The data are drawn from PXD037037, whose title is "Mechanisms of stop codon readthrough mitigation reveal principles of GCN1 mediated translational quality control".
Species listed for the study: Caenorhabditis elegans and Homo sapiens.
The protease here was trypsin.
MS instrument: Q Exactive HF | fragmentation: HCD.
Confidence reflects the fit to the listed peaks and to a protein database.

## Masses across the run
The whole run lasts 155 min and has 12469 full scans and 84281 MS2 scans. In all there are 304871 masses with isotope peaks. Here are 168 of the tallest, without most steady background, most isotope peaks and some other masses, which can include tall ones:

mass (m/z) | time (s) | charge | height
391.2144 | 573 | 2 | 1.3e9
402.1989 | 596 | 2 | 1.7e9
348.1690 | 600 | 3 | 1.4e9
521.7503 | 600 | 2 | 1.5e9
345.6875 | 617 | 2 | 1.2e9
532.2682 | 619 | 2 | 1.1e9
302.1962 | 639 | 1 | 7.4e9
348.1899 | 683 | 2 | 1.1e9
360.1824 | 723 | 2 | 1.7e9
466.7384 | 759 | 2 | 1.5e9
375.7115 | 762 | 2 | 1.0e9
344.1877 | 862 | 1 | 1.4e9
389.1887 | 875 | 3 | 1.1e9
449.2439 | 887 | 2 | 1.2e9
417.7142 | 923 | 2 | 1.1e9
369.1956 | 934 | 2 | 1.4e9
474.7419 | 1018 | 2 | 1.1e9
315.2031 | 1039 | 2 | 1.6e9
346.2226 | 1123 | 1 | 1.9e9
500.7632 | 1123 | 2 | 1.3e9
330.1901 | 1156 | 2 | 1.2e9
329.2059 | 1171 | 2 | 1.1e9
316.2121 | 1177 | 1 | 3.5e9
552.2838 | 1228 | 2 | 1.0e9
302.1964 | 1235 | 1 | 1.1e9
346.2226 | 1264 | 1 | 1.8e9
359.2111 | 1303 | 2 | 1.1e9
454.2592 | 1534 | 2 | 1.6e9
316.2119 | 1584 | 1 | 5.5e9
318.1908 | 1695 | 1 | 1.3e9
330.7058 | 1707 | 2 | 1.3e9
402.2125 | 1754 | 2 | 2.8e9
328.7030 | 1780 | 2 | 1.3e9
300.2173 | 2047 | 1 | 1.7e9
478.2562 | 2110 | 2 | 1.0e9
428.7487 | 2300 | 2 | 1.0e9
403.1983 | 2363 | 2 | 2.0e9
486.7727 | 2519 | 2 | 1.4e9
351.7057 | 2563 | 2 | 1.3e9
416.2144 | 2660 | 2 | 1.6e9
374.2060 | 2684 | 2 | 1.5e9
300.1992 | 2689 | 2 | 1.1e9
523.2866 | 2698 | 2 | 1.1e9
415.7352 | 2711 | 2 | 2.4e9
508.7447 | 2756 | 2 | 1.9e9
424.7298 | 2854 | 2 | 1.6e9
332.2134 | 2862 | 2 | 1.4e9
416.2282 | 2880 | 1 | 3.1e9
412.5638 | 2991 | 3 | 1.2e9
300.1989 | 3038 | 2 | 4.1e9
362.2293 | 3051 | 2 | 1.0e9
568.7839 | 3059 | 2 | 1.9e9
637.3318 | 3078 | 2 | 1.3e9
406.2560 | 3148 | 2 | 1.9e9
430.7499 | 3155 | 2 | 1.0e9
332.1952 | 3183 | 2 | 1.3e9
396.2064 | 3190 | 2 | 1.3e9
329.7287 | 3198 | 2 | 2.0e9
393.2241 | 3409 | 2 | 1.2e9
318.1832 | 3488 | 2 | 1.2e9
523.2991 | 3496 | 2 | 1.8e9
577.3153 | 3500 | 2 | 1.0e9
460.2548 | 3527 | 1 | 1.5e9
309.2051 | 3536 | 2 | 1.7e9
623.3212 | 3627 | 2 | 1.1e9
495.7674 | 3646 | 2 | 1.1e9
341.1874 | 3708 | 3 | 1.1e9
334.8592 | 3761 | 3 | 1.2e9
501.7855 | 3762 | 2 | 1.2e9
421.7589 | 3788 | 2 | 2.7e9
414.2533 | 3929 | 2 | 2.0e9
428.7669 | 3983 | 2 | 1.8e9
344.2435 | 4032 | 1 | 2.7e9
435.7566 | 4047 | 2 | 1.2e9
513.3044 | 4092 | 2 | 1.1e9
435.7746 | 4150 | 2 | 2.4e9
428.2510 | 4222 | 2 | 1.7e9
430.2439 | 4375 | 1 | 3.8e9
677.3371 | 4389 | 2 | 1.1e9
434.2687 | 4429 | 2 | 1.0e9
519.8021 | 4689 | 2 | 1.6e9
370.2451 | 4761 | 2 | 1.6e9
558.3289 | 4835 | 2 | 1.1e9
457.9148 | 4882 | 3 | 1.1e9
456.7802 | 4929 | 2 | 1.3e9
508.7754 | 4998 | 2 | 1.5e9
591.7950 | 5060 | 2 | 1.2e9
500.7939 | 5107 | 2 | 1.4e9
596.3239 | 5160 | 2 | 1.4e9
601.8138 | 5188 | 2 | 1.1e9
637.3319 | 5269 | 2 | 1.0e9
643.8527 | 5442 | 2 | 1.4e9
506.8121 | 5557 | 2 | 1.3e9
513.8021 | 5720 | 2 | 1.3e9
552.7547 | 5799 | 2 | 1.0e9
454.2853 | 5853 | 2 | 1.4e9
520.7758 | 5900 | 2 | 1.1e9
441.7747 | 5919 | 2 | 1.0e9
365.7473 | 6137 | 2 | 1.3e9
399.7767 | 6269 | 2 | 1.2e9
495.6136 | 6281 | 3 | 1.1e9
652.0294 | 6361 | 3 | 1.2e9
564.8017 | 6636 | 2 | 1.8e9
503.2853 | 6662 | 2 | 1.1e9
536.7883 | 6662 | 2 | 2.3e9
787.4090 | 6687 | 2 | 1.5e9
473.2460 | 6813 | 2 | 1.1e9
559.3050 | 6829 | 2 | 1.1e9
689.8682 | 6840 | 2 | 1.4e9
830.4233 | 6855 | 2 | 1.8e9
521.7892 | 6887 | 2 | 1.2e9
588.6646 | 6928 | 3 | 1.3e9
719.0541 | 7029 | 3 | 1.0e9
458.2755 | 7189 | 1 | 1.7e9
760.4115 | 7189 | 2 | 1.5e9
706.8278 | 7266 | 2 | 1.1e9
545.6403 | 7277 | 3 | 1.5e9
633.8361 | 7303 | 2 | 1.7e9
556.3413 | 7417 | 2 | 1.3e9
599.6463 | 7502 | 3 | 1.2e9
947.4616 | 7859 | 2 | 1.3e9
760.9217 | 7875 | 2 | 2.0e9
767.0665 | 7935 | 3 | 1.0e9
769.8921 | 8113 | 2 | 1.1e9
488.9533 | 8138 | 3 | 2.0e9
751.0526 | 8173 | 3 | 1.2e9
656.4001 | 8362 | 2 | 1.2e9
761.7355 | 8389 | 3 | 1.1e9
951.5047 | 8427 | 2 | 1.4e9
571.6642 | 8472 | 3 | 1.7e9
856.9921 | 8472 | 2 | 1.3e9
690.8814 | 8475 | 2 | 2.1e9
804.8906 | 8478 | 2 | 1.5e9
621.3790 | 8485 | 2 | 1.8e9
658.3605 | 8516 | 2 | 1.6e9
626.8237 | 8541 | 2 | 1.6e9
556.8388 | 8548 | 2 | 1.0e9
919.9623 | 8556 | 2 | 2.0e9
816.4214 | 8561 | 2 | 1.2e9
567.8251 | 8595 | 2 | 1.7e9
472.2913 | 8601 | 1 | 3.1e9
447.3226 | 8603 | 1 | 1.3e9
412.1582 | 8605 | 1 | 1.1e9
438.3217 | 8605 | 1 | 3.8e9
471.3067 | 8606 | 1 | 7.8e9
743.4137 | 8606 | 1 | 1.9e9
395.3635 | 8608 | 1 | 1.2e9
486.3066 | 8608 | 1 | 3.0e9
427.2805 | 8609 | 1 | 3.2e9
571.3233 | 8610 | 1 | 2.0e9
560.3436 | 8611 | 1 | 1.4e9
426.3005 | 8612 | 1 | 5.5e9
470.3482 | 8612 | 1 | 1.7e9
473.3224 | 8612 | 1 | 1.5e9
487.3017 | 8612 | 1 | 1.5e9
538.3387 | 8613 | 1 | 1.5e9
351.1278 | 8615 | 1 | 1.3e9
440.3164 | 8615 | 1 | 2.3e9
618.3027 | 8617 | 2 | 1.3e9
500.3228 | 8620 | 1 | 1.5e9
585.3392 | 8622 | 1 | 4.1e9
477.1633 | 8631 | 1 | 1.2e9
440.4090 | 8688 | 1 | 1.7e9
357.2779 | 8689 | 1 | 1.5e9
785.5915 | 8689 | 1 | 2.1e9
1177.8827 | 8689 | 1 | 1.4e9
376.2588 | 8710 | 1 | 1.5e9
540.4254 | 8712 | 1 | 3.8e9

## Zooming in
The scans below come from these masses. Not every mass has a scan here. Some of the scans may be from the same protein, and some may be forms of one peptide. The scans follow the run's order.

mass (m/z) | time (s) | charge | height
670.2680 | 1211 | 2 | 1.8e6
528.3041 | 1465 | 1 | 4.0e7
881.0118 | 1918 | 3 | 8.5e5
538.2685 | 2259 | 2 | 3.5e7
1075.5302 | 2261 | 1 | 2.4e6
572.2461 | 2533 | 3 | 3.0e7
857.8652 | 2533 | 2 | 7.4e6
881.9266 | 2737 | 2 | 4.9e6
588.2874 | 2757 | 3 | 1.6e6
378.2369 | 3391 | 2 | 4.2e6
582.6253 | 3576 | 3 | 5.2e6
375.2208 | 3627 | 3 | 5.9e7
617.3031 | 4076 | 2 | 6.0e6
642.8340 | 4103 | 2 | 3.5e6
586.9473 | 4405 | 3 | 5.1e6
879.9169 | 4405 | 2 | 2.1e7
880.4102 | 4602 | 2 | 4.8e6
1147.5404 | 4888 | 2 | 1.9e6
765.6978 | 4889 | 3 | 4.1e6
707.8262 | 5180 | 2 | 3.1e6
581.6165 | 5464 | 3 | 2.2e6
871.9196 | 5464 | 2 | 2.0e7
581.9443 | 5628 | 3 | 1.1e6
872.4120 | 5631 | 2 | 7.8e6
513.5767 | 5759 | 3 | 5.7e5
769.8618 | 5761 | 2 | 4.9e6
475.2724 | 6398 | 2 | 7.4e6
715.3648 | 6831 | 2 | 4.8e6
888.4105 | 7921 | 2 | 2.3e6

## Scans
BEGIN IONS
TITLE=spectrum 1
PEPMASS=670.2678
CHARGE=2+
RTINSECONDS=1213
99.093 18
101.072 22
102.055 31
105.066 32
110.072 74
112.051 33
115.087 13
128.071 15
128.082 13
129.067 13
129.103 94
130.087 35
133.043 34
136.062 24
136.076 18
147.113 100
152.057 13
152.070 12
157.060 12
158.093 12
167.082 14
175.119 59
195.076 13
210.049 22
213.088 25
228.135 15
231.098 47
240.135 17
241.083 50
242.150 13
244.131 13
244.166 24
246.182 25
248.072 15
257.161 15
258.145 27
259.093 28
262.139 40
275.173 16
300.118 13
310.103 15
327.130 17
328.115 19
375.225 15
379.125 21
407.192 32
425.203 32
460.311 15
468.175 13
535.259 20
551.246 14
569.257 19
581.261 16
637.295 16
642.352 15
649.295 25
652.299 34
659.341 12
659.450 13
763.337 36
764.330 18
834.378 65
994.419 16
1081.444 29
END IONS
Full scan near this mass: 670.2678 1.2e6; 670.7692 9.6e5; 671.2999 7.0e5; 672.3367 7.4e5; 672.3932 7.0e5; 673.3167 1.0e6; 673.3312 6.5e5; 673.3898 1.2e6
Call: EESC[+57.0215]ANNC[+57.0215]LDK (confidence 99%)
Source protein: Isoform b of Mitochondrial import inner membrane translocase subunit Tim9 (tin-9.1, Q17754-2) (or a close relative)
Fragment assignments: 102.055 = a1+ | 129.103 = y1-H2O+ | 130.087 = y1-NH3+ | 133.043 = imm C(cam) | 147.113 = y1+ | 231.098 = a2+ | 241.083 = b2-H2O+ | 244.131 = y2-H2O+ | 259.093 = b2+ | 262.139 = y2+ | 328.115 = b3-H2O+ | 375.225 = y3+ | 535.259 = y4+ | 649.295 = y5+ | 763.337 = y6+ | 834.378 = y7+ | 994.419 = y8+ | 1081.444 = y9+

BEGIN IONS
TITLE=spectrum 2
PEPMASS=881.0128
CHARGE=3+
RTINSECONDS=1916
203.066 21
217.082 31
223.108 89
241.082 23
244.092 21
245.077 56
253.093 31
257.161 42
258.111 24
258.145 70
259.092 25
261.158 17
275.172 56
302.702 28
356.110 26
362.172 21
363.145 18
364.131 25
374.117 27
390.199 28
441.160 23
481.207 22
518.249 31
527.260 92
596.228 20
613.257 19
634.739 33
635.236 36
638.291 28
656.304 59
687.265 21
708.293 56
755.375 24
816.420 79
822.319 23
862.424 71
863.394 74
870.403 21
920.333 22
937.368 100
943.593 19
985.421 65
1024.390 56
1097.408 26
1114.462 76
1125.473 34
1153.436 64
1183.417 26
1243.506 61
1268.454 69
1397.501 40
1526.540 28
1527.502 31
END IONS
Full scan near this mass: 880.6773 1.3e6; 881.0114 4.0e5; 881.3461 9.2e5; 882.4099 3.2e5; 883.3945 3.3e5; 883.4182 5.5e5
Call: SYDRADNDSEDEEEDDVEHDQK via the M+1 peak (confidence 99%)
Source protein: Chitin-binding domain protein cbd-1 (cbd-1, O45599)
Fragment assignments: 203.066 = internal DS | 217.082 = internal SE | 223.108 = a2+ | 241.082 = internal EE-H2O | 244.092 = internal DQ | 245.077 = internal ED | 253.093 = internal HD | 257.161 = y2-H2O+ | 258.145 = y2-NH3+ | 259.092 = internal EE | 275.172 = y2+ | 356.110 = internal EDE-H2O | 374.117 = internal EDE | 390.199 = y3+ | 481.207 = internal DVEH | 527.260 = y4+ | 613.257 = y10-H2O++ | 634.739 = b11++ | 635.236 = b11++ 13C | 638.291 = y5-H2O+ | 656.304 = y5+ | 708.293 = b6+ | 755.375 = y6+ | 870.403 = y7+ | 920.333 = b8-NH3+ | 937.368 = b8+ | 985.421 = y8+ | 1024.390 = b9+ | 1114.462 = y9+ | 1153.436 = b10+ | 1183.417 = b20++ | 1243.506 = y10+ | 1268.454 = b11+ | 1397.501 = b12+ | 1526.540 = b13+

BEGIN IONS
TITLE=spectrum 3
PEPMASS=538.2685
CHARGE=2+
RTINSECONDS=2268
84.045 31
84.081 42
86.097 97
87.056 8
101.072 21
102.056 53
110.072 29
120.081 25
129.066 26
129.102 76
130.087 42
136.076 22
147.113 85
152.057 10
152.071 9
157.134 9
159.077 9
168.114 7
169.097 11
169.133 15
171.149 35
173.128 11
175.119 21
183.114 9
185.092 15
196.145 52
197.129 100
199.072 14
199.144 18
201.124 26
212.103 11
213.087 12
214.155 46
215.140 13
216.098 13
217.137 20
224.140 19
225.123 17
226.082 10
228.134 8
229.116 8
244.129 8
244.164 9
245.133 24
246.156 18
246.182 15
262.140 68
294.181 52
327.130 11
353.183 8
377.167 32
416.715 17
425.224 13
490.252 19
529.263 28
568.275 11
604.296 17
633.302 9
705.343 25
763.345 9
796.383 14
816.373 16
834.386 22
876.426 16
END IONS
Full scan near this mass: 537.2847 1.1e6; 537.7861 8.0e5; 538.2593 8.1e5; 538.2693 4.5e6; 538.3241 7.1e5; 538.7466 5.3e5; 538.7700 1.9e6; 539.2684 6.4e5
Call: QIETNLDDK (confidence 99%)
Source protein: Up-regulated in Daf-2 domain-containing protein (pud-2.1, G5EBF3)
Fragment assignments: 84.045 = imm E-H2O | 84.081 = imm K-NH3 | 86.097 = imm L/I | 87.056 = imm N | 101.072 = a1+ | 102.056 = imm E | 129.102 = y1-H2O+ | 130.087 = y1-NH3+ | 147.113 = y1+ | 214.155 = a2+ | 224.140 = b2-H2O+ | 225.123 = b2-NH3+ | 244.129 = y2-H2O+ | 262.140 = y2+ | 353.183 = b3-H2O+ | 377.167 = y3+ | 490.252 = y4+ | 529.263 = prec-H2O++ | 568.275 = b5-H2O+ | 604.296 = y5+ | 705.343 = y6+ | 796.383 = b7-H2O+ | 816.373 = y7-H2O+ | 834.386 = y7+

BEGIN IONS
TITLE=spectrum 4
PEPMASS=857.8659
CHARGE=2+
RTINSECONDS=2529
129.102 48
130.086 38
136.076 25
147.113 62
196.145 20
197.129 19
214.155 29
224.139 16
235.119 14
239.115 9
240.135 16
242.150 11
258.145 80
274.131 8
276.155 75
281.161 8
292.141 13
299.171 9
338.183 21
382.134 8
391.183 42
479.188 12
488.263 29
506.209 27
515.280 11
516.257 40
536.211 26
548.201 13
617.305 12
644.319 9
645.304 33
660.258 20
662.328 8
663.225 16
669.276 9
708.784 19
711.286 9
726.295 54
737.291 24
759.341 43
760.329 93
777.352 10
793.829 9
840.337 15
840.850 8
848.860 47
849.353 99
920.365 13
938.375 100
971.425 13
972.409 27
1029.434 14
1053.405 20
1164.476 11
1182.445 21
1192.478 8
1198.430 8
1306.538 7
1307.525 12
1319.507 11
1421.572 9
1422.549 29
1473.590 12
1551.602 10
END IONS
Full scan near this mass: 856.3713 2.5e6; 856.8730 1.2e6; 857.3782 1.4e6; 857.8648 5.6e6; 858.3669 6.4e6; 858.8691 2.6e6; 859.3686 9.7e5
Call: QLGPHEDPDGYDDEK (confidence 99%)
Source protein: Chitin-binding domain protein cbd-1 (cbd-1, O45599)
Fragment assignments: 129.102 = y1-H2O+ | 130.086 = y1-NH3+ | 136.076 = imm Y | 147.113 = y1+ | 214.155 = a2+ | 224.139 = b2-H2O+ | 235.119 = internal PH | 242.150 = b2+ | 258.145 = y2-H2O+ | 276.155 = y2+ | 281.161 = b3-H2O+ | 292.141 = internal GPH | 299.171 = b3+ | 382.134 = internal HED | 391.183 = y3+ | 479.188 = internal PHED | 506.209 = y4+ | 515.280 = b5-H2O+ | 516.257 = b5-NH3+ | 548.201 = internal PDGYD | 644.319 = b6-H2O+ | 645.304 = b6-NH3+ | 660.258 = y11++ | 662.328 = b6+ | 663.225 = internal PDGYDD | 669.276 = y5+ | 708.784 = y12++ | 711.286 = b13-H2O++ | 726.295 = y6+ | 737.291 = y13++ | 759.341 = b7-H2O+ | 760.329 = b7-NH3+ | 777.352 = b7+ | 793.829 = y14++ | 848.860 = prec-H2O++ | 849.353 = prec-NH3++ | 920.365 = y8-H2O+ | 938.375 = y8+ | 971.425 = b9-H2O+ | 972.409 = b9-NH3+ | 1029.434 = b10-NH3+ | 1053.405 = y9+ | 1182.445 = y10+ | 1192.478 = b11-NH3+ | 1306.538 = b12-H2O+ | 1307.525 = b12-NH3+ | 1319.507 = y11+ | 1421.572 = b13-H2O+ | 1422.549 = b13-NH3+ | 1473.590 = y13+ | 1551.602 = b14-NH3+

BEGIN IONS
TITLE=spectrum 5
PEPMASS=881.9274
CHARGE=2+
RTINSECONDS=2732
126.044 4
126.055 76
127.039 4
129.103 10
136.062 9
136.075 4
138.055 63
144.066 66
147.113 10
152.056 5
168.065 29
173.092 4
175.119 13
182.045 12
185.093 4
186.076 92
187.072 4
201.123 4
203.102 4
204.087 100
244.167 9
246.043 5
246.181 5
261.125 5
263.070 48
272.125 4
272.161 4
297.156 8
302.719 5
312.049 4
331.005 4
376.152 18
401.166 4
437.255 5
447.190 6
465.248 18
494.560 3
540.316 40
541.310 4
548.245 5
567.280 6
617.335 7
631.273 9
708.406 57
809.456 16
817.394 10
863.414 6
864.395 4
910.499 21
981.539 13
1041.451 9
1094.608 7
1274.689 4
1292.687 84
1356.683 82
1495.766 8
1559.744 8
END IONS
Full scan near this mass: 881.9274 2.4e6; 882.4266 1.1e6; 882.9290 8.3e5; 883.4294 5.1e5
Call: DM[+15.9949]IATTPAPAQPK + O-linked sugar of composition HexNAc2 (+406.159 Da) (site open) (confidence 90%)
Source protein: Chitin-binding domain protein cbd-1 (cbd-1, O45599)
Fragment assignments: 129.103 = y1-H2O+ | 138.055 = ox HexNAc fragment | 144.066 = ox HexNAc fragment | 147.113 = y1+ | 168.065 = ox HexNAc-2H2O | 173.092 = internal AT | 185.093 = internal TT-H2O | 186.076 = ox HexNAc-H2O | 203.102 = internal TT | 204.087 = ox HexNAc | 244.167 = y2+ | 261.125 = internal M[+15.9949]I | 263.070 = b2+ | 297.156 = internal PAQ | 376.152 = b3+ | 447.190 = b4+ | 465.248 = internal PAPAQ | 540.316 = y5+ | 548.245 = b5+ | 631.273 = b6-H2O+ | 708.406 = y7+ | 809.456 = y8+ | 910.499 = y9+ | 981.539 = y10+ | 1094.608 = y11+ | 1356.683 = Y0+ | 1559.744 = Y1+

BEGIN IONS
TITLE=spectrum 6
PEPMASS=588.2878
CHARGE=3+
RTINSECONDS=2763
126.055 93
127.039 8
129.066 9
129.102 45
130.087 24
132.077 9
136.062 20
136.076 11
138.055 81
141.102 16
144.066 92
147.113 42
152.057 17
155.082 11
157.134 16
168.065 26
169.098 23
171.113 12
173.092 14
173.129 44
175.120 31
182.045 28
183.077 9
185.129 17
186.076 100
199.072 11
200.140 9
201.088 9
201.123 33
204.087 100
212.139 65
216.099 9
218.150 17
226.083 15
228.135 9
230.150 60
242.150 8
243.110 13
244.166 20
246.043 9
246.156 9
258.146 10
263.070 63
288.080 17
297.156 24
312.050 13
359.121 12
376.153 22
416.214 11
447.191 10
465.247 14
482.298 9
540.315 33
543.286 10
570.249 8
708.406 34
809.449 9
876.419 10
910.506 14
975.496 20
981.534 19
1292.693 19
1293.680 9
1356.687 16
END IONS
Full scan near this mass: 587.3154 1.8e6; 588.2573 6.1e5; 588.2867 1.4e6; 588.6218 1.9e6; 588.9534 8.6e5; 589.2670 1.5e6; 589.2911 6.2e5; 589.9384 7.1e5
Call: DM[+15.9949]IATTPAPAQPK and O-linked sugar of composition HexNAc2 (+406.159 Da), position not fixed by the fragments (confidence 90%)
Source protein: Chitin-binding domain protein cbd-1 (cbd-1, O45599)
Fragment assignments: 129.102 = y1-H2O+ | 130.087 = y1-NH3+ | 138.055 = ox HexNAc fragment | 141.102 = internal PA-CO | 144.066 = ox HexNAc fragment | 147.113 = y1+ | 155.082 = internal AT-H2O | 157.134 = internal IA-CO | 168.065 = ox HexNAc-2H2O | 169.098 = internal PA | 173.092 = internal AT | 185.129 = internal IA | 186.076 = ox HexNAc-H2O | 199.072 = b2-CH4SO+ | 204.087 = ox HexNAc | 244.166 = y2+ | 263.070 = b2+ | 297.156 = internal PAQ | 376.153 = b3+ | 447.191 = b4+ | 465.247 = internal PAPAQ | 540.315 = y5+ | 708.406 = y7+ | 809.449 = y8+ | 910.506 = y9+ | 981.534 = y10+ | 1356.687 = Y0+

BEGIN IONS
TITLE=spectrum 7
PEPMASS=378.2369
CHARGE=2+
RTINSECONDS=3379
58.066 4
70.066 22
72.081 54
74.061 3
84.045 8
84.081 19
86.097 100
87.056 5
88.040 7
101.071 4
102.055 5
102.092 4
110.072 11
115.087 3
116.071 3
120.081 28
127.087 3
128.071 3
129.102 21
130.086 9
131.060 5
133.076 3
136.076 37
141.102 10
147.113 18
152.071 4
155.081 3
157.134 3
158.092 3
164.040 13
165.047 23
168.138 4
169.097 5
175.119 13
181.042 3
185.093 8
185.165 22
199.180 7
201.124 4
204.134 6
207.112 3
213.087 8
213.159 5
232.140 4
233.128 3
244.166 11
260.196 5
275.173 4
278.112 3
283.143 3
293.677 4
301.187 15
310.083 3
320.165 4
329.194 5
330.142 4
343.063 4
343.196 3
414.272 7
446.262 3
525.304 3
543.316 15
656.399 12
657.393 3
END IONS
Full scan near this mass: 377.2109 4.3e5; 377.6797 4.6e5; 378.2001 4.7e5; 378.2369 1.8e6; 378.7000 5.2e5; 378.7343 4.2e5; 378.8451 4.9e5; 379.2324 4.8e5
Call: VLELGPK (confidence 99%)
Source protein: Secreted protein (C43G2.3, Q94173)
Fragment assignments: 70.066 = imm P | 72.081 = imm V | 84.045 = imm E-H2O | 84.081 = imm K-NH3 | 86.097 = imm L/I | 102.055 = imm E | 127.087 = internal GP-CO | 129.102 = y1-H2O+ | 130.086 = y1-NH3+ | 147.113 = y1+ | 155.081 = internal GP | 185.165 = a2+ | 213.159 = b2+ | 244.166 = y2+ | 301.187 = y3+ | 414.272 = y4+ | 525.304 = y5-H2O+ | 543.316 = y5+ | 656.399 = y6+

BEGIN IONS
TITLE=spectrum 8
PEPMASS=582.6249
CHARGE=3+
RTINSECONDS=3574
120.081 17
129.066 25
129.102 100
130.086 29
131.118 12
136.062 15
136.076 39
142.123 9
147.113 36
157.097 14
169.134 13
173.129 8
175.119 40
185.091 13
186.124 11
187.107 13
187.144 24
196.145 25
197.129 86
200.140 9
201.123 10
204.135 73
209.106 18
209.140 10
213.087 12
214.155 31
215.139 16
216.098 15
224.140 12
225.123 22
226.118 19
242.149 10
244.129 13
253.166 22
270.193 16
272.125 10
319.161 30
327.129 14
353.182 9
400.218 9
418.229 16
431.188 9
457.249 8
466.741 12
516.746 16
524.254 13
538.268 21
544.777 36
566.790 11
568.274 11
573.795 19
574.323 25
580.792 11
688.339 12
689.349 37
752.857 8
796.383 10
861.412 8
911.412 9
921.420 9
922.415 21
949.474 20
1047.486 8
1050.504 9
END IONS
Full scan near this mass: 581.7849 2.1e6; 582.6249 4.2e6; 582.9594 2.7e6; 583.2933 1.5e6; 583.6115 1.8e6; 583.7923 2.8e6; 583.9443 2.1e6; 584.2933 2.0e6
Call: QIETNLDDKN[+0.9840]GVVDGK (confidence 99%)
Source protein: Up-regulated in Daf-2 domain-containing protein (pud-2.1, G5EBF3)
Fragment assignments: 129.102 = y1-H2O+ | 130.086 = y1-NH3+ | 147.113 = y1+ | 186.124 = y2-H2O+ | 187.107 = y2-NH3+ | 204.135 = y2+ | 214.155 = a2+ | 224.140 = b2-H2O+ | 225.123 = b2-NH3+ | 242.149 = b2+ | 272.125 = internal N[+0.9840]GV | 319.161 = y3+ | 353.182 = b3-H2O+ | 400.218 = y4-H2O+ | 418.229 = y4+ | 466.741 = y9++ | 524.254 = y10++ | 568.274 = b5-H2O+ | 574.323 = y6+ | 580.792 = y11++ | 688.339 = y13++ | 689.349 = y7+ | 752.857 = y14++ | 796.383 = b7-H2O+ | 911.412 = b8-H2O+ | 1047.486 = y10+

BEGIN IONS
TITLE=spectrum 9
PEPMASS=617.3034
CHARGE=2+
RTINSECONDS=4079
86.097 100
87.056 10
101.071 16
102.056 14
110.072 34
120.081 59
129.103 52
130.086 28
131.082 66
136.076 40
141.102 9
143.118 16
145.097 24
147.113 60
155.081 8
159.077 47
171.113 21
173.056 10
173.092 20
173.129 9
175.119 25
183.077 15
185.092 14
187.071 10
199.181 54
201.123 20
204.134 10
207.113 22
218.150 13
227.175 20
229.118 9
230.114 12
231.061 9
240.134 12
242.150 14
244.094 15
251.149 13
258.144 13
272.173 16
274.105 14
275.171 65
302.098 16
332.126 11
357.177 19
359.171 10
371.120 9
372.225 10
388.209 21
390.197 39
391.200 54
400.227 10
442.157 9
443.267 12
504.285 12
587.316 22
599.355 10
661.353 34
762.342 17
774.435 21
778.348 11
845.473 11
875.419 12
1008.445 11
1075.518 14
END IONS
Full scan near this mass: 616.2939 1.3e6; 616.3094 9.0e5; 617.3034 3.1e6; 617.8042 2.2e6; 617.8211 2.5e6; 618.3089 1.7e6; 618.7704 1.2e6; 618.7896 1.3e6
Call: SADDALANSLEK (confidence 99%)
Source protein: MATH domain-containing protein (CELE_ZC204.12, P91544)
Fragment assignments: 86.097 = imm L/I | 87.056 = imm N | 102.056 = imm E | 129.103 = y1-H2O+ | 130.086 = y1-NH3+ | 131.082 = a2+ | 147.113 = y1+ | 159.077 = b2+ | 258.144 = y2-H2O+ | 274.105 = b3+ | 302.098 = internal ADD | 371.120 = b4-H2O+ | 442.157 = b5-H2O+ | 661.353 = y6+ | 774.435 = y7+ | 845.473 = y8+ | 1075.518 = y10+

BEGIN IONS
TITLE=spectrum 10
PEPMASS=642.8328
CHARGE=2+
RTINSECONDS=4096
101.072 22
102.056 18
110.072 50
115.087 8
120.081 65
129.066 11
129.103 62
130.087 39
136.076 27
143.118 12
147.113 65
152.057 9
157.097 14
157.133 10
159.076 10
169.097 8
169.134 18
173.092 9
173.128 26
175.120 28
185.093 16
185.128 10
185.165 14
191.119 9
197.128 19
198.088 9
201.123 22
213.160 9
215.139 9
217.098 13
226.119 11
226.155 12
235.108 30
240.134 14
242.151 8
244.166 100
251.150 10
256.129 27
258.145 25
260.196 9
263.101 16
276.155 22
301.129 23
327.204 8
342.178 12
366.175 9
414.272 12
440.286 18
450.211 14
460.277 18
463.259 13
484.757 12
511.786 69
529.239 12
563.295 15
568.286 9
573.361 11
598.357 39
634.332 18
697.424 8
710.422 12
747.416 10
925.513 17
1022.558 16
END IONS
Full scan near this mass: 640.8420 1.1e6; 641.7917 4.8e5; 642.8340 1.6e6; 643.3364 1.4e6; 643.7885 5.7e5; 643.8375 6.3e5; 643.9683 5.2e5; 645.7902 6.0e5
Call: FDPSQHIAIEK (confidence 99%)
Source protein: Secreted protein (C43G2.3, Q94173)
Fragment assignments: 101.072 = imm Q | 102.056 = imm E | 110.072 = imm H | 120.081 = imm F | 129.103 = y1-H2O+ | 130.087 = y1-NH3+ | 147.113 = y1+ | 235.108 = a2+ | 258.145 = y2-H2O+ | 263.101 = b2+ | 276.155 = y2+ | 450.211 = internal PSQH | 460.277 = y4+ | 463.259 = y8++ | 511.786 = y9++ | 563.295 = internal PSQHI | 573.361 = y5+ | 634.332 = internal PSQHIA | 710.422 = y6+ | 925.513 = y8+ | 1022.558 = y9+

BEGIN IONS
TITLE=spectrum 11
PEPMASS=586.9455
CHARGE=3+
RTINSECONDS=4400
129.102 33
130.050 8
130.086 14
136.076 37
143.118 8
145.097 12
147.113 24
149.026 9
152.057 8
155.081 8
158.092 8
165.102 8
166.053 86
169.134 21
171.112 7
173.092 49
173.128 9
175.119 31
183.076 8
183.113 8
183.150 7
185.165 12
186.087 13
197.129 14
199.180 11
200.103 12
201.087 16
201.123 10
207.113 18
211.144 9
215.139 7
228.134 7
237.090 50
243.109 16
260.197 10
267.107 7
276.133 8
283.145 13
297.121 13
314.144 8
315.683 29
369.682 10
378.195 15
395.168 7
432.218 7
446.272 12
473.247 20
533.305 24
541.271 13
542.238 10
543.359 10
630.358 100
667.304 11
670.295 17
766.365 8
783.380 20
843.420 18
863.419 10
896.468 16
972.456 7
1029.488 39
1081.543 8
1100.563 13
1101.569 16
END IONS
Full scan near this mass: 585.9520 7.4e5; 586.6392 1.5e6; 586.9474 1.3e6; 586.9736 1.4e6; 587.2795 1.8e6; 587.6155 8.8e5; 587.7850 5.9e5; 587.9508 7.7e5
Call: FQEHQLLNAQANGAAM[+15.9949] (confidence 99%)
Source protein: Isoform b of Mitochondrial import inner membrane translocase subunit Tim9 (tin-9.1, Q17754-2)
Fragment assignments: 166.053 = y1+ | 173.092 = y2-CH4SO+ | 200.103 = internal GAA | 237.090 = y2+ | 243.109 = internal ANG | 276.133 = b2+ | 314.144 = internal NAQ | 395.168 = internal QEH | 541.271 = b9++ | 542.238 = b4+ | 670.295 = b5+ | 783.380 = b6+ | 896.468 = b7+ | 1081.543 = b9+

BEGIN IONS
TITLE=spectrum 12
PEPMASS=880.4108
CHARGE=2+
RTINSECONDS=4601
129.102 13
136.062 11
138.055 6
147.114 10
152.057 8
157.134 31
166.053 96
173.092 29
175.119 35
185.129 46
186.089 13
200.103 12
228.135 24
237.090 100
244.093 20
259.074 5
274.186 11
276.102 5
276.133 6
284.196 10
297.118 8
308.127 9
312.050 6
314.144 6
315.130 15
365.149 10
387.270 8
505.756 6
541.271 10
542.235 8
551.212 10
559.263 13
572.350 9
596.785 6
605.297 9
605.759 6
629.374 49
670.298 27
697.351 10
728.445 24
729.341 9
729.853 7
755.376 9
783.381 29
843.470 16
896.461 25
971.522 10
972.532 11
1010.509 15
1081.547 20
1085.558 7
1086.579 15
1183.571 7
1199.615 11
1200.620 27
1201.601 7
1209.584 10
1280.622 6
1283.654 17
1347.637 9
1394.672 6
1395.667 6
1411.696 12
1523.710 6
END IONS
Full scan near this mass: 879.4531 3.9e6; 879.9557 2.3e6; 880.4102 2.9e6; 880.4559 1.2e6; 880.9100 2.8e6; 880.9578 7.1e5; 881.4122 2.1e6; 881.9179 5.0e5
Compared with scan 11, the neutral mass is about 0.99 Da heavier. Shared peaks include scan 11's b4+, b5+, b6+, b7+, b9+, b9++, y1+ and y2+.
Call: FQEHQLLNAQAN[+0.9840]GAAM[+15.9949] (confidence 99%)
Source protein: Isoform b of Mitochondrial import inner membrane translocase subunit Tim9 (tin-9.1, Q17754-2)
Fragment assignments: 166.053 = y1+ | 173.092 = y2-CH4SO+ | 200.103 = internal GAA | 237.090 = y2+ | 244.093 = internal AN[+0.9840]G | 276.133 = b2+ | 308.127 = y3+ | 314.144 = internal NAQ | 315.130 = internal QAN[+0.9840] | 365.149 = y4+ | 505.756 = b8++ | 541.271 = b9++ | 542.235 = b4+ | 551.212 = y6+ | 596.785 = b10-NH3++ | 605.297 = b10++ | 670.298 = b5+ | 783.381 = b6+ | 896.461 = b7+ | 1010.509 = b8+ | 1081.547 = b9+ | 1209.584 = b10+ | 1280.622 = b11+ | 1395.667 = b12+ | 1523.710 = b14+

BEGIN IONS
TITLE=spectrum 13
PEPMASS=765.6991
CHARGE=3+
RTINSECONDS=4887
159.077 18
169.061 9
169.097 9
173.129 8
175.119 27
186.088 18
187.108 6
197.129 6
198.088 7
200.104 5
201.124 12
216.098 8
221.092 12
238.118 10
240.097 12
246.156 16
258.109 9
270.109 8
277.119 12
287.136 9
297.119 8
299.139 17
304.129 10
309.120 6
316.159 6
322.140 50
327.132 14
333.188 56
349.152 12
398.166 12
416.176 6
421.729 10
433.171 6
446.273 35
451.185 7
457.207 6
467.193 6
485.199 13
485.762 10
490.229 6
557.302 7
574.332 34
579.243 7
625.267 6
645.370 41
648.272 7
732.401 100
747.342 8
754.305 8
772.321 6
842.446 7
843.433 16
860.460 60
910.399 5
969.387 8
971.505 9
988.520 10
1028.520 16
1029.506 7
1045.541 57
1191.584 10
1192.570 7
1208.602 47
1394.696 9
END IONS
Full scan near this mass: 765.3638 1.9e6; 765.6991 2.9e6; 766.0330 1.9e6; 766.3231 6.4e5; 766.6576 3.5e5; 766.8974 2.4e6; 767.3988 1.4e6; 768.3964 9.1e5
Call: SAYYGTEQSVYGQQSAQISAR via the M+1 peak (confidence 99%)
Source protein: Chitin-binding domain protein cbd-1 (cbd-1, O45599)
Fragment assignments: 159.077 = b2+ | 169.097 = internal SV-H2O | 173.129 = internal IS-CO | 175.119 = y1+ | 186.088 = internal GQ | 187.108 = internal SV | 198.088 = internal QS-H2O | 200.104 = internal AQ | 201.124 = internal IS | 216.098 = internal QS | 221.092 = internal YG | 240.097 = internal EQ-H2O | 246.156 = y2+ | 258.109 = internal EQ | 287.136 = internal QSA | 299.139 = internal YY-CO | 304.129 = b3-H2O+ | 316.159 = y3-NH3+ | 322.140 = b3+ | 327.132 = internal YY | 333.188 = y3+ | 349.152 = internal YGQ | 416.176 = internal GTEQ | 421.729 = y8-H2O++ | 446.273 = y4+ | 451.185 = internal YGTE | 457.207 = a4+ | 467.193 = b4-H2O+ | 485.199 = b4+ | 485.762 = y9-H2O++ | 557.302 = y5-NH3+ | 574.332 = y5+ | 625.267 = b6-H2O+ | 645.370 = y6+ | 732.401 = y7+ | 754.305 = b7-H2O+ | 772.321 = b7+ | 842.446 = y8-H2O+ | 843.433 = y8-NH3+ | 860.460 = y8+ | 969.387 = b9-H2O+ | 988.520 = y9+ | 1028.520 = y10-NH3+ | 1045.541 = y10+ | 1191.584 = y11-NH3+ | 1208.602 = y11+ | 1394.696 = y13+

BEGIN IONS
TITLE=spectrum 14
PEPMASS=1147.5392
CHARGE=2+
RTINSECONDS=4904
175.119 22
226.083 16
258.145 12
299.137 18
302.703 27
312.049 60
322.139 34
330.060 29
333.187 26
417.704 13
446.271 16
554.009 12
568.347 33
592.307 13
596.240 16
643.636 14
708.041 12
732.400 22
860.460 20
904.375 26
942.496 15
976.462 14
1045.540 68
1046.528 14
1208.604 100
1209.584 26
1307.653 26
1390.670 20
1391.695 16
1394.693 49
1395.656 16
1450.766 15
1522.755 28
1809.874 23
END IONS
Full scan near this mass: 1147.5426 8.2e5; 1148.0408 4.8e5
Call: SAYYGTEQSVYGQQSAQISAR (confidence 99%)
Source protein: Chitin-binding domain protein cbd-1 (cbd-1, O45599)
Fragment assignments: 175.119 = y1+ | 322.139 = b3+ | 333.187 = y3+ | 446.271 = y4+ | 732.400 = y7+ | 860.460 = y8+ | 1045.540 = y10+ | 1208.604 = y11+ | 1307.653 = y12+ | 1394.693 = y13+ | 1522.755 = y14+ | 1809.874 = y17+

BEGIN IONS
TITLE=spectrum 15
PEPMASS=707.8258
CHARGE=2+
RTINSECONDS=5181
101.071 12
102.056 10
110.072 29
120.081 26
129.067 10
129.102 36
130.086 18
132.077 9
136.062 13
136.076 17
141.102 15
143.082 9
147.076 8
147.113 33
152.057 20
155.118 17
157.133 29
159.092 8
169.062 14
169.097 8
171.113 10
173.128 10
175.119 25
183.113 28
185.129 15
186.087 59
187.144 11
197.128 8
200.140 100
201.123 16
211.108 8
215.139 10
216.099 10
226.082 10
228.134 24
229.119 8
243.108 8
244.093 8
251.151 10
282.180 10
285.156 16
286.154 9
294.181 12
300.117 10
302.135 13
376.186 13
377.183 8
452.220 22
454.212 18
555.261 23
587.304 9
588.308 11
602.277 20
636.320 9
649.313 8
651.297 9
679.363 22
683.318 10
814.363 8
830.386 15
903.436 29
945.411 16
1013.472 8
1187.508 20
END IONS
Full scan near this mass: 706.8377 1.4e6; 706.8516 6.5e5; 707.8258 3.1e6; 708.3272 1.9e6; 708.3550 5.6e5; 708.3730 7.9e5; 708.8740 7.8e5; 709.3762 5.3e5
Call: NINQDFQTC[+57.0215]FK (confidence 99%)
Source protein: Secreted protein (C43G2.3, Q94173)
Fragment assignments: 101.071 = imm Q | 120.081 = imm F | 129.102 = y1-H2O+ | 130.086 = y1-NH3+ | 147.113 = y1+ | 200.140 = a2+ | 211.108 = b2-NH3+ | 228.134 = b2+ | 294.181 = y2+ | 377.183 = internal FQT | 454.212 = y3+ | 555.261 = y4+ | 683.318 = y5+ | 830.386 = y6+ | 945.411 = y7+ | 1187.508 = y9+

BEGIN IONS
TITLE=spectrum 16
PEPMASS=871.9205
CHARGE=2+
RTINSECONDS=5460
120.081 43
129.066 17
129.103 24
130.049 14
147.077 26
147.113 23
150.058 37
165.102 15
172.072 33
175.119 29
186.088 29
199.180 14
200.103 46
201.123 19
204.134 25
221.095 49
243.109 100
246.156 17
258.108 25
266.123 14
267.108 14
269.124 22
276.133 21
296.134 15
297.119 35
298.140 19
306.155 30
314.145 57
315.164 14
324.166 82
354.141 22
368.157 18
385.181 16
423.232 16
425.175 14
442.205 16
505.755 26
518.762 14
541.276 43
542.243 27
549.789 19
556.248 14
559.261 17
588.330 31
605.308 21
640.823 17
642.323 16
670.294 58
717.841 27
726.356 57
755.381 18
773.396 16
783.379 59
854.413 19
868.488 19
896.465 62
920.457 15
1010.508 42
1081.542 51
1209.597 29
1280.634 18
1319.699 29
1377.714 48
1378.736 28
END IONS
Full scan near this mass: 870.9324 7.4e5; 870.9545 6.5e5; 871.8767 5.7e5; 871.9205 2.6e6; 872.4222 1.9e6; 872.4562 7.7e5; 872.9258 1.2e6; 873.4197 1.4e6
Compared with scan 11, the neutral mass is about 15.99 Da lighter. Recurring here: that scan's b2+, b4+, b5+, b6+, b7+, b9+ and b9++. Shifted by that mass: scan 11's y2+ to 221.095.
Call: FQEHQLLNAQANGAAM (confidence 99%)
Source protein: Isoform b of Mitochondrial import inner membrane translocase subunit Tim9 (tin-9.1, Q17754-2)
Fragment assignments: 120.081 = imm F | 150.058 = y1+ | 200.103 = internal GAA | 221.095 = y2+ | 243.109 = internal ANG | 276.133 = b2+ | 314.145 = internal NAQ | 385.181 = internal NAQA | 505.755 = b8++ | 541.276 = b9++ | 542.243 = b4+ | 605.308 = b10++ | 640.823 = b11++ | 670.294 = b5+ | 717.841 = b13-NH3++ | 726.356 = b13++ | 755.381 = a6+ | 783.379 = b6+ | 896.465 = b7+ | 1010.508 = b8+ | 1081.542 = b9+ | 1209.597 = b10+ | 1280.634 = b11+

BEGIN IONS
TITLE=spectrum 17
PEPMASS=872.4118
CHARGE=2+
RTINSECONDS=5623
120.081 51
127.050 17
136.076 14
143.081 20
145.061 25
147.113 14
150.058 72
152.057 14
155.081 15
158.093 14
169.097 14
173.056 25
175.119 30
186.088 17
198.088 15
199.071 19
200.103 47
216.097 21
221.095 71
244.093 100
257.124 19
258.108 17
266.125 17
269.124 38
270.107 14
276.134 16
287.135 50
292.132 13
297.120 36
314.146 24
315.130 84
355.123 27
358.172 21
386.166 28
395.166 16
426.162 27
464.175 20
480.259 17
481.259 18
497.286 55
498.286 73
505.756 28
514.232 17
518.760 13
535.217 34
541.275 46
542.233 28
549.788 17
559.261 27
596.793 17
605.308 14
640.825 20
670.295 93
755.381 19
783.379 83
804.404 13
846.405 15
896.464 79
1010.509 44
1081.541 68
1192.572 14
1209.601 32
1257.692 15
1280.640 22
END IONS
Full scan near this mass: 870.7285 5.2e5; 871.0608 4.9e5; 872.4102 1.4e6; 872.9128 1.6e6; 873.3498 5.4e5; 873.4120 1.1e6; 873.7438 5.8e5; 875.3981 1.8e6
Against scan 16, the neutral mass is about 0.98 Da heavier. The peaks in common include scan 16's b9+, b9++, b10+, b10++, b11+, b11++, y1+ and y2+.
Call: FQEHQLLNAQAN[+0.9840]GAAM (confidence 95%)
Source protein: Isoform b of Mitochondrial import inner membrane translocase subunit Tim9 (tin-9.1, Q17754-2)
Fragment assignments: 120.081 = imm F | 143.081 = internal AA | 145.061 = internal N[+0.9840]G-CO | 150.058 = y1+ | 158.093 = internal NA-CO | 173.056 = internal N[+0.9840]G | 186.088 = internal NA | 200.103 = internal AQ | 221.095 = y2+ | 244.093 = internal AN[+0.9840]G | 258.108 = internal QE | 266.125 = internal HQ | 276.134 = b2+ | 292.132 = y3+ | 314.146 = internal NAQ | 315.130 = internal QAN[+0.9840] | 386.166 = internal AQAN[+0.9840] | 395.166 = internal QEH | 505.756 = b8++ | 535.217 = y6+ | 541.275 = b9++ | 542.233 = b4+ | 596.793 = b10-NH3++ | 605.308 = b10++ | 640.825 = b11++ | 670.295 = b5+ | 755.381 = a6+ | 783.379 = b6+ | 896.464 = b7+ | 1010.509 = b8+ | 1081.541 = b9+ | 1192.572 = b10-NH3+ | 1209.601 = b10+ | 1280.640 = b11+

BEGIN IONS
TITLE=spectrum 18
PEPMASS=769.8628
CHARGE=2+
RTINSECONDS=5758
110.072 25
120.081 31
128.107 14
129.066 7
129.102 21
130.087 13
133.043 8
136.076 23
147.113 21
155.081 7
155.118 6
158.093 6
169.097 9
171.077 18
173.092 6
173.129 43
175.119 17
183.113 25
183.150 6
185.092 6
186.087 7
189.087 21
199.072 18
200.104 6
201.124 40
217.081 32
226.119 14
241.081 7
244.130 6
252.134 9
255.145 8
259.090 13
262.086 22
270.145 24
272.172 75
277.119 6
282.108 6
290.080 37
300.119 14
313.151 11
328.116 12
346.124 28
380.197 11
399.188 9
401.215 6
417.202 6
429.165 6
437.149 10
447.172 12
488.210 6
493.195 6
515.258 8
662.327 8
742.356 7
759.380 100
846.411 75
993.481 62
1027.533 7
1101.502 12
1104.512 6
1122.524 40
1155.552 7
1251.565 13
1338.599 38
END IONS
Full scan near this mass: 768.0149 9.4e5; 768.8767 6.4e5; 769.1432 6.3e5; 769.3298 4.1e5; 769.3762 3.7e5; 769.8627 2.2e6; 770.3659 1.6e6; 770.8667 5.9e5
Call: VTSEEFSPFNEPR (confidence 99%)
Source protein: Alpha-2-macroglobulin RAP C-terminal domain-containing protein (5N226, G5EF26)
Fragment assignments: 120.081 = imm F | 158.093 = y1-NH3+ | 171.077 = internal TS-H2O | 173.129 = a2+ | 175.119 = y1+ | 183.113 = b2-H2O+ | 185.092 = internal SP | 189.087 = internal TS | 199.072 = internal SE-H2O | 201.124 = b2+ | 217.081 = internal SE | 241.081 = internal EE-H2O | 255.145 = y2-NH3+ | 259.090 = internal EE | 270.145 = b3-H2O+ | 272.172 = y2+ | 277.119 = internal EF | 328.116 = internal SEE-H2O | 346.124 = internal SEE | 380.197 = y6++ | 399.188 = b4-H2O+ | 401.215 = y3+ | 417.202 = b4+ | 447.172 = internal TSEE | 493.195 = internal SEEF | 515.258 = y4+ | 662.327 = y5+ | 742.356 = y6-NH3+ | 759.380 = y6+ | 846.411 = y7+ | 993.481 = y8+ | 1104.512 = y9-H2O+ | 1122.524 = y9+ | 1251.565 = y10+ | 1338.599 = y11+

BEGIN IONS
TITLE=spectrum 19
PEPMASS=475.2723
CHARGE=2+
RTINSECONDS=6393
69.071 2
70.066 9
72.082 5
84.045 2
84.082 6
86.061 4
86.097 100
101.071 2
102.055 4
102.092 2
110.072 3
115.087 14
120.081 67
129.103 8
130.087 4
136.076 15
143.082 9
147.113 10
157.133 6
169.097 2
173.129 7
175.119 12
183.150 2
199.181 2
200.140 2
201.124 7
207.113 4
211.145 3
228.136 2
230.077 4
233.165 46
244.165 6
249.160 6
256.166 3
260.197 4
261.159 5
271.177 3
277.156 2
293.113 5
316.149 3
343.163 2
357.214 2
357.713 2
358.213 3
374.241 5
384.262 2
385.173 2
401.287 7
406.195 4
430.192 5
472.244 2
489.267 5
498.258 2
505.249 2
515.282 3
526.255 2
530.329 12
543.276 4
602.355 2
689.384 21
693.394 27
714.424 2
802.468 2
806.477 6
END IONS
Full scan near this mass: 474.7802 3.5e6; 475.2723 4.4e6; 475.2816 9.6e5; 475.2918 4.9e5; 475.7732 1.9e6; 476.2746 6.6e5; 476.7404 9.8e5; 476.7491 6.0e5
Call: FISLDNLK (confidence 99%)
Source protein: Secreted protein (C43G2.3, Q94173)
Fragment assignments: 84.082 = imm K-NH3 | 86.097 = imm L/I | 120.081 = imm F | 129.103 = y1-H2O+ | 130.087 = y1-NH3+ | 147.113 = y1+ | 173.129 = internal IS-CO | 200.140 = internal NL-CO | 201.124 = internal IS | 228.136 = internal NL | 230.077 = internal DN | 233.165 = a2+ | 260.197 = y2+ | 261.159 = b2+ | 316.149 = internal SLD | 343.163 = internal LDN | 357.214 = y3-NH3+ | 374.241 = y3+ | 430.192 = internal SLDN | 472.244 = y4-NH3+ | 489.267 = y4+ | 602.355 = y5+ | 689.384 = y6+ | 802.468 = y7+
Likely also present: AAIYELIR, charge 2, m/z 474.78; its peaks: 143.082 = b2+ | 175.119 = y1+ | 256.166 = b3+ | 401.287 = y3+ | 530.329 = y4+ | 693.394 = y5+ | 806.477 = y6+

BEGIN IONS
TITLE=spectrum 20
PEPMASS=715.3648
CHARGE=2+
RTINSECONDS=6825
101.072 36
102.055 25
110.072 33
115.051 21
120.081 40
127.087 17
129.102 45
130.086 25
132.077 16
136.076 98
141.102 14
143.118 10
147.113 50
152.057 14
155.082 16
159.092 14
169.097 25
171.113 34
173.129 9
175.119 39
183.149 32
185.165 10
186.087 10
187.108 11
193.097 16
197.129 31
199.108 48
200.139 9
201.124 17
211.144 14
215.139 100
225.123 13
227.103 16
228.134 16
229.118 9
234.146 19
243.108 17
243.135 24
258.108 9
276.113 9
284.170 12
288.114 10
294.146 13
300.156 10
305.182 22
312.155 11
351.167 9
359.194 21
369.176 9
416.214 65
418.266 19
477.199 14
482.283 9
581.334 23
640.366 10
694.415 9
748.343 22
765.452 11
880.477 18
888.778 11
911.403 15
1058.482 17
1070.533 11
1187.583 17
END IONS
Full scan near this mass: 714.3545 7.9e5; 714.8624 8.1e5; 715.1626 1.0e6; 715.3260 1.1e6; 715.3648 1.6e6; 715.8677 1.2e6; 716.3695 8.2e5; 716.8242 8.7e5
Call: ELSGYDAIYLASK (confidence 99%)
Source protein: Alpha-2-macroglobulin RAP C-terminal domain-containing protein (5N226, G5EF26)
Fragment assignments: 102.055 = a1+ | 129.102 = y1-H2O+ | 130.086 = y1-NH3+ | 136.076 = imm Y | 147.113 = y1+ | 215.139 = a2+ | 225.123 = b2-H2O+ | 234.146 = y2+ | 243.135 = b2+ | 300.156 = internal DAI | 305.182 = y3+ | 312.155 = b3-H2O+ | 369.176 = b4-H2O+ | 418.266 = y4+ | 581.334 = y5+ | 694.415 = y6+ | 765.452 = y7+ | 880.477 = y8+

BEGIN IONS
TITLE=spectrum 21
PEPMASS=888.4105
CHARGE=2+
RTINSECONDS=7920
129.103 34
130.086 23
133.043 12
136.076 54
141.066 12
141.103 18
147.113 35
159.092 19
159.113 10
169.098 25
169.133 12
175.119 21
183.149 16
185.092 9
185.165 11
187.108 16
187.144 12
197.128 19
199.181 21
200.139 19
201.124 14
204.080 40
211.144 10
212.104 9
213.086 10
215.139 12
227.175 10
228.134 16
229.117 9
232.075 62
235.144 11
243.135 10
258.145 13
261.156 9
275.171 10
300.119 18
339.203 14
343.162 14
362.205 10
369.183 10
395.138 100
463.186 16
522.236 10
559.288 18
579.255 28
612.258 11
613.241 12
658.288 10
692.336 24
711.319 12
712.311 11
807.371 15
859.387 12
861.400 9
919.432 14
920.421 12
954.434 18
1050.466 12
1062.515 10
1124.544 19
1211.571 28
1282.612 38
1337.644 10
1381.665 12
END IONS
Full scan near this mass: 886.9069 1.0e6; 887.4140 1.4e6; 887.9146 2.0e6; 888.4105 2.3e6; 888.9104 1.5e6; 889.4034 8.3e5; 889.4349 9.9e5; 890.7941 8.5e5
Call: C[+57.0215]AYVASGLFDLGC[+57.0215]SQK (confidence 99%)
Source protein: Chitin-binding domain protein cbd-1 (cbd-1, O45599)
Fragment assignments: 129.103 = y1-H2O+ | 130.086 = y1-NH3+ | 133.043 = a1+ | 136.076 = imm Y | 147.113 = y1+ | 201.124 = internal DL-CO | 204.080 = a2+ | 229.117 = internal DL | 232.075 = b2+ | 258.145 = y2-NH3+ | 275.171 = y2+ | 362.205 = y3+ | 395.138 = b3+ | 522.236 = y4+ | 579.255 = y5+ | 692.336 = y6+ | 807.371 = y7+ | 954.434 = y8+ | 1124.544 = y10+ | 1211.571 = y11+ | 1282.612 = y12+ | 1381.665 = y13+

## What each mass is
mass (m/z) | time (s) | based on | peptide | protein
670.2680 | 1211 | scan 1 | EESC[+57.0215]ANNC[+57.0215]LDK | tin-9.1 (or a close relative)
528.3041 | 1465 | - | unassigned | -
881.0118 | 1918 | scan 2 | SYDRADNDSEDEEEDDVEHDQK via the M+1 peak | cbd-1
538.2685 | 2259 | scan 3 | QIETNLDDK | pud-2.1
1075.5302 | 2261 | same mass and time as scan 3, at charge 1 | QIETNLDDK | pud-2.1
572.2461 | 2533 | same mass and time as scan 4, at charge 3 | QLGPHEDPDGYDDEK | cbd-1
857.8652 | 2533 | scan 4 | QLGPHEDPDGYDDEK | cbd-1
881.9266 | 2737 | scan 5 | DM[+15.9949]IATTPAPAQPK and O-linked sugar of composition HexNAc2 (+406.159 Da), position not fixed by the fragments | cbd-1
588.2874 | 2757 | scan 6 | DM[+15.9949]IATTPAPAQPK and O-linked sugar of composition HexNAc2 (+406.159 Da), position not fixed by the fragments | cbd-1
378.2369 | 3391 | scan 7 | VLELGPK | C43G2.3
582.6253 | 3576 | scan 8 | QIETNLDDKN[+0.9840]GVVDGK | pud-2.1
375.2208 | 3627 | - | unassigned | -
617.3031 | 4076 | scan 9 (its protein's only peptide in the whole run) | SADDALANSLEK | MATH domain-containing protein (P91544) (rests on one peptide)
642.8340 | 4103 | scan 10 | FDPSQHIAIEK | C43G2.3
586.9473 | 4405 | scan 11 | FQEHQLLNAQANGAAM[+15.9949] | tin-9.1
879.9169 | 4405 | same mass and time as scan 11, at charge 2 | FQEHQLLNAQANGAAM[+15.9949] | tin-9.1
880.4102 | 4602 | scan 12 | FQEHQLLNAQAN[+0.9840]GAAM[+15.9949] | tin-9.1
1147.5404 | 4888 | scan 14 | SAYYGTEQSVYGQQSAQISAR | cbd-1
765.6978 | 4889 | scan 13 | SAYYGTEQSVYGQQSAQISAR via the M+1 peak | cbd-1
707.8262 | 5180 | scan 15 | NINQDFQTC[+57.0215]FK | C43G2.3
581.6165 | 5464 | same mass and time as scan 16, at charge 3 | FQEHQLLNAQANGAAM | tin-9.1
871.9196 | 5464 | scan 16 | FQEHQLLNAQANGAAM | tin-9.1
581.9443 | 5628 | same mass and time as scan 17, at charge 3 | FQEHQLLNAQAN[+0.9840]GAAM | tin-9.1
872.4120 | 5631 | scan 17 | FQEHQLLNAQAN[+0.9840]GAAM | tin-9.1
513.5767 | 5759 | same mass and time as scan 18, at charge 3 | VTSEEFSPFNEPR | 5N226
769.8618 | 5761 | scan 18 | VTSEEFSPFNEPR | 5N226
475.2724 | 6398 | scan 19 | FISLDNLK | C43G2.3
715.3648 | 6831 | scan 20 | ELSGYDAIYLASK | 5N226
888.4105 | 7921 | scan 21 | C[+57.0215]AYVASGLFDLGC[+57.0215]SQK | cbd-1

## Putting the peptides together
- Scans 1, 11, 12, 16 and 17: 2 peptides of Isoform b of Mitochondrial import inner membrane translocase subunit Tim9 (tin-9.1, Q17754-2). These scans cover residues 41-51 and 63-78 of its 78 residues. 1 of the peptides could also come from a close relative.
- Scans 2, 4, 5, 6, 13, 14 and 21: 5 peptides of Chitin-binding domain protein cbd-1 (cbd-1, O45599). These scans cover residues 511-525, 541-561, 785-800, 1010-1031 and 1090-1102 of its 1319 residues.
- Scans 3 and 8: 2 peptides of Up-regulated in Daf-2 domain-containing protein (pud-2.1, G5EBF3). These scans cover residues 80-95 of its 154 residues.
- Scans 7, 10, 15 and 19: 4 peptides of Secreted protein (C43G2.3, Q94173). These scans cover residues 55-61, 131-138, 142-152 and 161-171 of its 210 residues.
- Scans 18 and 20: 2 peptides of Alpha-2-macroglobulin RAP C-terminal domain-containing protein (5N226, G5EF26). These scans cover residues 52-64 and 210-222 of its 316 residues.